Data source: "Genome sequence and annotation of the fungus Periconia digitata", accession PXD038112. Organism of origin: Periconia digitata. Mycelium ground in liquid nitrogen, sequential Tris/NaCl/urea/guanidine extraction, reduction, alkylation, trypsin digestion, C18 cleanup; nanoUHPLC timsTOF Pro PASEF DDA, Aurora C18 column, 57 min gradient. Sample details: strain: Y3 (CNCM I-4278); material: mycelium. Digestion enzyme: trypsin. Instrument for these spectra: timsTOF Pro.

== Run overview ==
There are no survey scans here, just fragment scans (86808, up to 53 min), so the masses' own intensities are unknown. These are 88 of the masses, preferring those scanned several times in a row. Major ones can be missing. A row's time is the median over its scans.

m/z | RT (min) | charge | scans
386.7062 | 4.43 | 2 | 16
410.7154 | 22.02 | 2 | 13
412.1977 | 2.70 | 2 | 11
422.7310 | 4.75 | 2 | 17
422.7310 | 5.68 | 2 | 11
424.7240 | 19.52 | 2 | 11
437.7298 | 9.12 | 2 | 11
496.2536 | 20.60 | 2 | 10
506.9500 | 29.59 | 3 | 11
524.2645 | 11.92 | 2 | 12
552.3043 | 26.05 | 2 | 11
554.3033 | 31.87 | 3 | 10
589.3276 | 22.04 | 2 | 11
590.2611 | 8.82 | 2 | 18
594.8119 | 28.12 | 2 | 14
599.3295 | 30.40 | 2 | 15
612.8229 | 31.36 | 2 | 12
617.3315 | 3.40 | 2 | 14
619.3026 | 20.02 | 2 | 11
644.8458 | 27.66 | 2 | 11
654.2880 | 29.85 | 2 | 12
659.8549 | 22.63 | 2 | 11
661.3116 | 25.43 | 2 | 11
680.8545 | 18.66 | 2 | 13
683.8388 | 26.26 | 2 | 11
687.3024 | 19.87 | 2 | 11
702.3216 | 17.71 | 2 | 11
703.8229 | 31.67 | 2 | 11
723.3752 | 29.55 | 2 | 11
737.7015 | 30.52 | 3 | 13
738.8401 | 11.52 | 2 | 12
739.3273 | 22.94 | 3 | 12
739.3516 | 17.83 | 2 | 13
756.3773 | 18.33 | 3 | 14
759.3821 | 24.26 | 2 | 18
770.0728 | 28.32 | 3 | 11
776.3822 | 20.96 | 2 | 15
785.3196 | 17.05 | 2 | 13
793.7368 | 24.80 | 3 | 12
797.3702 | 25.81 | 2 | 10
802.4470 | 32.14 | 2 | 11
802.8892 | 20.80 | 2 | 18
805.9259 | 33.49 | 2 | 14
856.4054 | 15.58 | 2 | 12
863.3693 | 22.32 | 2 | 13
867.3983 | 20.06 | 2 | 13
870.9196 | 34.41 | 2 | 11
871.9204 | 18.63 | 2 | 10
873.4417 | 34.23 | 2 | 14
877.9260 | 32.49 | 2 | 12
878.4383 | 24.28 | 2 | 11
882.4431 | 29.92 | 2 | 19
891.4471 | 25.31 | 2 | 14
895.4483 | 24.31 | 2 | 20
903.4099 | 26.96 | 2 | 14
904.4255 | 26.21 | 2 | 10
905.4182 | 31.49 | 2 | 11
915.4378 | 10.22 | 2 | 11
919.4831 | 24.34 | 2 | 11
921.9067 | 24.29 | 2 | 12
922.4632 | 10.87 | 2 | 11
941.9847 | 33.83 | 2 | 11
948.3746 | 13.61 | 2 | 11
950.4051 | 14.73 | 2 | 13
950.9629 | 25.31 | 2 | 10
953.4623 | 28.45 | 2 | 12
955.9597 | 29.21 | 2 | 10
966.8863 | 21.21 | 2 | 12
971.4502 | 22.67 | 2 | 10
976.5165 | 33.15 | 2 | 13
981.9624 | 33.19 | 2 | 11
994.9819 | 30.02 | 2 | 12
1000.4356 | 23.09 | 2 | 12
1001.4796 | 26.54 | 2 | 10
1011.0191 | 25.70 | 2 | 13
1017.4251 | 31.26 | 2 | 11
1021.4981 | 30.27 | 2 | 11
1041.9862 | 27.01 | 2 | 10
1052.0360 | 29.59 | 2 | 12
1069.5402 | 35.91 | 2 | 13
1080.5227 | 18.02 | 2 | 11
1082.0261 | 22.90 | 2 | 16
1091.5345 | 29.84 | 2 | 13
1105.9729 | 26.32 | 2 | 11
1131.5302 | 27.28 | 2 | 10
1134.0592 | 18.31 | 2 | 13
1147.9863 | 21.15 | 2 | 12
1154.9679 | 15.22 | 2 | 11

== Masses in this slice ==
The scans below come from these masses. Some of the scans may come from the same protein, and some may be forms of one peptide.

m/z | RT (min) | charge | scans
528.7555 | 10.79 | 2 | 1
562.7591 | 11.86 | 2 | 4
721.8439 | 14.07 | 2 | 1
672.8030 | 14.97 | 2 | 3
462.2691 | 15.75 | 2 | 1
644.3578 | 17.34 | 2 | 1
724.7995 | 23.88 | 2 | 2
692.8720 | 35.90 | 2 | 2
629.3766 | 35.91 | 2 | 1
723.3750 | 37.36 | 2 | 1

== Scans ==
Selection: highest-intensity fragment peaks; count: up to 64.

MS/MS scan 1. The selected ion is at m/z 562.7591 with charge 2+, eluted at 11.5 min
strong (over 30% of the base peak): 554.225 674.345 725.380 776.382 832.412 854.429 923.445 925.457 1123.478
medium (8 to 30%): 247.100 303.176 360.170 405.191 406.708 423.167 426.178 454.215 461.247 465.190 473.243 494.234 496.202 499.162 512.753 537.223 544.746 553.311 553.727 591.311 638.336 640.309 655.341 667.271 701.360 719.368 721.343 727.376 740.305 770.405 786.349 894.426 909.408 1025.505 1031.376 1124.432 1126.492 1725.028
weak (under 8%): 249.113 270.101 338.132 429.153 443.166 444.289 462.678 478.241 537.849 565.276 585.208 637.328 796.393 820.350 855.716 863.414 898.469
Suggested sequence: EYGTIEEQR
Posterior probability: 35%
Alternatives: other (65%)
Ion assignments: {"303.18": "y(2)", "674.35": "y(5)", "832.41": "y(7)"}

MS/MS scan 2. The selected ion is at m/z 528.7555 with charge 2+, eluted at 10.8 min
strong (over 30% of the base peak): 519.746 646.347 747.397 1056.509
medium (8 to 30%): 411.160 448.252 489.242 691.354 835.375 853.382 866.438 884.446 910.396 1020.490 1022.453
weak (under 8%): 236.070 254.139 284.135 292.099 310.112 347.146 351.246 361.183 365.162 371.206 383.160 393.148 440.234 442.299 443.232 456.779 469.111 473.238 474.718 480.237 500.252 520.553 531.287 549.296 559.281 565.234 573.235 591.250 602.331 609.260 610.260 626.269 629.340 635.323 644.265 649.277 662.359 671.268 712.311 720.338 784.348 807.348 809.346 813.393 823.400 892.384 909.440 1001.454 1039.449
Suggested sequence: GDHTPTPFGK
Posterior probability: 99%
Ion assignments: {"292.10": "b(3)-H2O", "310.11": "b(3)", "393.15": "b(4)-H2O", "411.16": "b(4)", "448.25": "y(4)", "500.25": "y(9)^2", "519.75": "p-H2O^2", "531.29": "y(5)-H2O", "549.30": "y(5)", "591.25": "b(6)-H2O", "609.26": "b(6)", "629.34": "y(6)-NH3", "646.35": "y(6)", "747.40": "y(7)", "835.38": "b(8)-H2O", "853.38": "b(8)", "866.44": "y(8)-H2O", "884.45": "y(8)", "892.38": "b(9)-H2O", "910.40": "b(9)", "1056.51": "p"}

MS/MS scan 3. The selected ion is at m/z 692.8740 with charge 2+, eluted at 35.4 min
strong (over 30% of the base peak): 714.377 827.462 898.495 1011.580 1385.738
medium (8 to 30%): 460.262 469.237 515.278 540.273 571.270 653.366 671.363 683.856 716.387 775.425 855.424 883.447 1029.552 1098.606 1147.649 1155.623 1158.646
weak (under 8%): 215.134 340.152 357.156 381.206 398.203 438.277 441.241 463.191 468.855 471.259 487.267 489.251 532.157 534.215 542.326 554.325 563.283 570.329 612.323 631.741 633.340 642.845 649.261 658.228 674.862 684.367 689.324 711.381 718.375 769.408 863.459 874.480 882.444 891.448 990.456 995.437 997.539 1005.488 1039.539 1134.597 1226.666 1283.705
Suggested sequence: TGAGSIALGYIFSK
Posterior probability: 99%
Ion assignments: {"381.21": "y(3)", "441.24": "y(8)-NH3^2", "469.24": "b(6)-H2O", "540.27": "b(7)-H2O", "633.34": "y(13)-H2O^2", "653.37": "b(8)-H2O", "671.36": "b(8)", "683.86": "p-H2O^2", "684.37": "p-NH3^2", "714.38": "y(6)", "827.46": "y(7)", "863.46": "a(10)", "891.45": "b(10)", "898.50": "y(8)", "1011.58": "y(9)", "1098.61": "y(10)", "1155.62": "y(11)", "1226.67": "y(12)", "1283.71": "y(13)"}

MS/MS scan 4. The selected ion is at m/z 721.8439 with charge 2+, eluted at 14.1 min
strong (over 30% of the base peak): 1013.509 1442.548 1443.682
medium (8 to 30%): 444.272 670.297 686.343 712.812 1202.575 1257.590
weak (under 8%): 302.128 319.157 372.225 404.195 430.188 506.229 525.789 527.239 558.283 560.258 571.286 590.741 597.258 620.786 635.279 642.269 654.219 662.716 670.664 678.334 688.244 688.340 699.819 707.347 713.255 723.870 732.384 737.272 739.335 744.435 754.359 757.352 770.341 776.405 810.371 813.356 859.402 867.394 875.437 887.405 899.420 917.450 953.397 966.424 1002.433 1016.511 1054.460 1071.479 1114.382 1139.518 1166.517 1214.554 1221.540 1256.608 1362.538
Suggested sequence: SVDQPMVQDAPQK
Posterior probability: 99%
Ion assignments: {"372.23": "y(3)", "430.19": "b(4)", "527.24": "b(5)", "558.28": "y(5)", "571.29": "y(10)^2", "678.33": "y(12)^2", "686.34": "y(6)", "739.34": "b(7)-H2O", "757.35": "b(7)", "867.39": "b(8)-H2O", "899.42": "y(8)-NH3", "1013.51": "y(9)", "1054.46": "b(10)-NH3", "1071.48": "b(10)", "1256.61": "y(11)"}

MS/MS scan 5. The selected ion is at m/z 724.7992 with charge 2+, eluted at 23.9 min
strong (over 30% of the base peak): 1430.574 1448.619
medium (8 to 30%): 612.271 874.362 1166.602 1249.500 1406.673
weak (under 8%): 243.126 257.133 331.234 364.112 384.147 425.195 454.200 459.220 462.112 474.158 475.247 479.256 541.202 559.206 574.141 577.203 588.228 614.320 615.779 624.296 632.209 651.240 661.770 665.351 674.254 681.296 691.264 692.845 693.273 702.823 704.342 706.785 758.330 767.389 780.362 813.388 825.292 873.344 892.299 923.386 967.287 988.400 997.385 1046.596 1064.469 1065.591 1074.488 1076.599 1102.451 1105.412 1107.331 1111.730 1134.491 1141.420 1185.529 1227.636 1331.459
Suggested sequence: QAFNDDFGEDYK
Posterior probability: 75%
Alternatives: other (25%)
Ion assignments: {"425.20": "y(3)", "559.21": "b(5)-NH3", "674.25": "b(6)-NH3", "691.26": "b(6)", "758.33": "y(6)", "988.40": "y(8)", "1102.45": "y(9)", "1249.50": "y(10)"}

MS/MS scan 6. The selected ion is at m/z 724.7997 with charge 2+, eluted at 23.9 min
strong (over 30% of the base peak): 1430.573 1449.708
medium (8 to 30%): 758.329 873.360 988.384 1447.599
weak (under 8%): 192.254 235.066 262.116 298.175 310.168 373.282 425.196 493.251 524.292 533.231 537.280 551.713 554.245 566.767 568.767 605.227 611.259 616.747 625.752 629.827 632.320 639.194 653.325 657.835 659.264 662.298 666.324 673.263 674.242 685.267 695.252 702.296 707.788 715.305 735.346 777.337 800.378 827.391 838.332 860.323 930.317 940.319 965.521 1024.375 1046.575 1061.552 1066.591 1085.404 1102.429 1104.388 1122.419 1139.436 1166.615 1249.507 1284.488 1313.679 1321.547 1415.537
Suggested sequence: QAFNDDFGEDYK
Posterior probability: 99%
Ion assignments: {"425.20": "y(3)", "551.71": "y(9)^2", "554.25": "y(4)", "611.26": "y(5)", "616.75": "y(10)-NH3^2", "673.26": "b(6)-H2O", "674.24": "b(6)-NH3", "758.33": "y(6)", "838.33": "b(7)", "873.36": "y(7)", "988.38": "y(8)", "1024.38": "b(9)", "1085.40": "y(9)-NH3", "1102.43": "y(9)", "1122.42": "b(10)-NH3", "1139.44": "b(10)", "1249.51": "y(10)", "1284.49": "b(11)-H2O"}

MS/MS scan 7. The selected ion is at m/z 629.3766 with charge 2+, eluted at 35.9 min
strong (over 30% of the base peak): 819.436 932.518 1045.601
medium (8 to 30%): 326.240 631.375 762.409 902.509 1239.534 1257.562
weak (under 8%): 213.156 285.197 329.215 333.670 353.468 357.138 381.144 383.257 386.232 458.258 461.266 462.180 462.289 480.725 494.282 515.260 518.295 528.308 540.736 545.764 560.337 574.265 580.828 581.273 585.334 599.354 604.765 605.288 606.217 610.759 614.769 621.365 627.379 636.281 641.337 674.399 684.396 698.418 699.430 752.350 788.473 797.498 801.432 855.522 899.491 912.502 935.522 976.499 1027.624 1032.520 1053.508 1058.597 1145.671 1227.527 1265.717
Suggested sequence: LVLLGMAVGSAVK
Posterior probability: 99%
Ion assignments: {"213.16": "b(2)", "326.24": "b(3)", "386.23": "y(4)-H2O", "458.26": "y(10)-NH3^2", "461.27": "y(5)", "560.34": "y(6)", "627.38": "b(6)", "631.38": "y(7)", "698.42": "b(7)", "762.41": "y(8)", "797.50": "b(8)", "801.43": "y(9)-H2O", "819.44": "y(9)", "932.52": "y(10)", "1045.60": "y(11)"}

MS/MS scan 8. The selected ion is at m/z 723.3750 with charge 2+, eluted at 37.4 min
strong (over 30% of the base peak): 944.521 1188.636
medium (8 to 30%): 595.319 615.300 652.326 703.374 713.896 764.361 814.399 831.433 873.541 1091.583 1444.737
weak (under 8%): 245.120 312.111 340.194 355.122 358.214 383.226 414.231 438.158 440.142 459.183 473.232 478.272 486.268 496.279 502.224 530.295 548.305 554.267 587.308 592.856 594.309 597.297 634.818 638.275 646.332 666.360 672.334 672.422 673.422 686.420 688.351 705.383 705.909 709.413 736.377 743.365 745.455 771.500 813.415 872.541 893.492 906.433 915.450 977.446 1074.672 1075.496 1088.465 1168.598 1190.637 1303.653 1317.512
Suggested sequence: AADPFLQYSILAH
Posterior probability: 99%
Ion assignments: {"340.19": "y(3)", "486.27": "internal-PFLQ", "502.22": "b(5)", "597.30": "b(6)-H2O", "652.33": "y(11)^2", "703.37": "y(6)", "743.37": "b(7)", "813.42": "y(7)-H2O", "814.40": "y(7)-NH3", "831.43": "y(7)", "906.43": "b(8)", "944.52": "y(8)", "1091.58": "y(9)", "1188.64": "y(10)", "1303.65": "y(11)"}

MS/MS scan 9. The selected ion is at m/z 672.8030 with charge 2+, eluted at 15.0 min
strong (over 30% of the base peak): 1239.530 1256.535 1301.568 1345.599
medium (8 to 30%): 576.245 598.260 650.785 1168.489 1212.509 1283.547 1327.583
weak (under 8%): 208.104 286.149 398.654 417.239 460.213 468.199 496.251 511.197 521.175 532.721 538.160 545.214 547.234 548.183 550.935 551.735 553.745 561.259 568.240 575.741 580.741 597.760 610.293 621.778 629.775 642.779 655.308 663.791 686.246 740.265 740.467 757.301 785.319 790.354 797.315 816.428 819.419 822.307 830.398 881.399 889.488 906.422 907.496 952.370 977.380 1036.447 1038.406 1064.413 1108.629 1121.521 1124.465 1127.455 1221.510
Suggested sequence: no reliable match

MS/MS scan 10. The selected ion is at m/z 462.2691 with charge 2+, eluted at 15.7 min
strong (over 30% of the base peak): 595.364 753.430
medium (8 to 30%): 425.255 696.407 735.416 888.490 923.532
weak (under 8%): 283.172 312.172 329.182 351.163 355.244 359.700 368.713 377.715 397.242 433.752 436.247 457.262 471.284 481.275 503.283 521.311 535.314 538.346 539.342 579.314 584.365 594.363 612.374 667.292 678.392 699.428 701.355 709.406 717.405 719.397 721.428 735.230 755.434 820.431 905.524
Suggested sequence: GLGTGLLHR
Posterior probability: 99%
Ion assignments: {"312.17": "y(2)", "329.18": "b(4)", "368.71": "y(7)-NH3^2", "425.26": "y(3)", "481.28": "b(6)-H2O", "521.31": "y(4)-NH3", "538.35": "y(4)", "594.36": "b(7)-H2O", "595.36": "y(5)", "612.37": "b(7)", "678.39": "y(6)-H2O", "696.41": "y(6)", "735.42": "y(7)-H2O", "753.43": "y(7)", "923.53": "p"}

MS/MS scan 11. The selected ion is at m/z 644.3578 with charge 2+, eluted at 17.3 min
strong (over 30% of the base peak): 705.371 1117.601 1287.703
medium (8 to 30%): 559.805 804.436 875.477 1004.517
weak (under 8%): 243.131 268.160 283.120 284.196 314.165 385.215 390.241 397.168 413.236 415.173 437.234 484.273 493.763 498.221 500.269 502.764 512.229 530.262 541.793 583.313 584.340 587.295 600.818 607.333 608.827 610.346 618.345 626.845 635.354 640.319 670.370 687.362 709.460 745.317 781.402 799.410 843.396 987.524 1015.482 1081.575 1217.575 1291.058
Suggested sequence: AVLEAVSEVDKK
Posterior probability: 99%
Ion assignments: {"243.13": "internal-LE", "284.20": "b(3)", "413.24": "b(4)", "484.27": "b(5)", "493.76": "y(9)-H2O^2", "502.76": "y(9)^2", "618.35": "y(5)", "635.35": "p-H2O^2", "670.37": "b(7)", "687.36": "y(6)-H2O", "705.37": "y(6)", "781.40": "b(8)-H2O", "799.41": "b(8)", "804.44": "y(7)", "875.48": "y(8)", "1004.52": "y(9)", "1117.60": "y(10)", "1287.70": "p"}

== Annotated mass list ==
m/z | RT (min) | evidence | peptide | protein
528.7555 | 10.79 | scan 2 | GDHTPTPFGK | Steroid 5-alpha reductase C-terminal domain-containing protein (A0A9W4U6G8)
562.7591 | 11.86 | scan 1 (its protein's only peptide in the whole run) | EYGTIEEQR (only a guess) | Nicotinamide-nucleotide adenylyltransferase (A0A9W4UQ48), if the peptide is right (rests on one peptide)
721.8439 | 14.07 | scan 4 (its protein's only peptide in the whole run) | SVDQPMVQDAPQK | Uncharacterized protein (A0A9W4U9P9) (rests on one peptide)
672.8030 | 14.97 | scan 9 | unassigned | -
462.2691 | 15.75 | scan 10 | GLGTGLLHR | Steroid 5-alpha reductase C-terminal domain-containing protein (A0A9W4U6G8)
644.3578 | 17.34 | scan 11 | AVLEAVSEVDKK | assimilatory sulfite reductase (NADPH) (A0A9W4XK99)
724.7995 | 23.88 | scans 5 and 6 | QAFNDDFGEDYK | assimilatory sulfite reductase (NADPH) (A0A9W4XK99)
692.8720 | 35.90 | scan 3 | TGAGSIALGYIFSK | assimilatory sulfite reductase (NADPH) (A0A9W4XK99)
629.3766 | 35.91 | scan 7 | LVLLGMAVGSAVK | Steroid 5-alpha reductase C-terminal domain-containing protein (A0A9W4U6G8)
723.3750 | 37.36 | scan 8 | AADPFLQYSILAH | Steroid 5-alpha reductase C-terminal domain-containing protein (A0A9W4U6G8)

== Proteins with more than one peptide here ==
- Scans 2, 7, 8 and 10: 4 peptides of Steroid 5-alpha reductase C-terminal domain-containing protein (PDIGIT_LOCUS2726, A0A9W4U6G8). These scans cover residues 25-34, 42-63 and 92-104 of its 273 residues.
- Scans 3, 6 and 11: 3 peptides of assimilatory sulfite reductase (NADPH) (PDIGIT_LOCUS4654, A0A9W4XK99). These scans cover residues 82-95, 223-234 and 247-258 of its 1058 residues. Scan 5 may belong here too.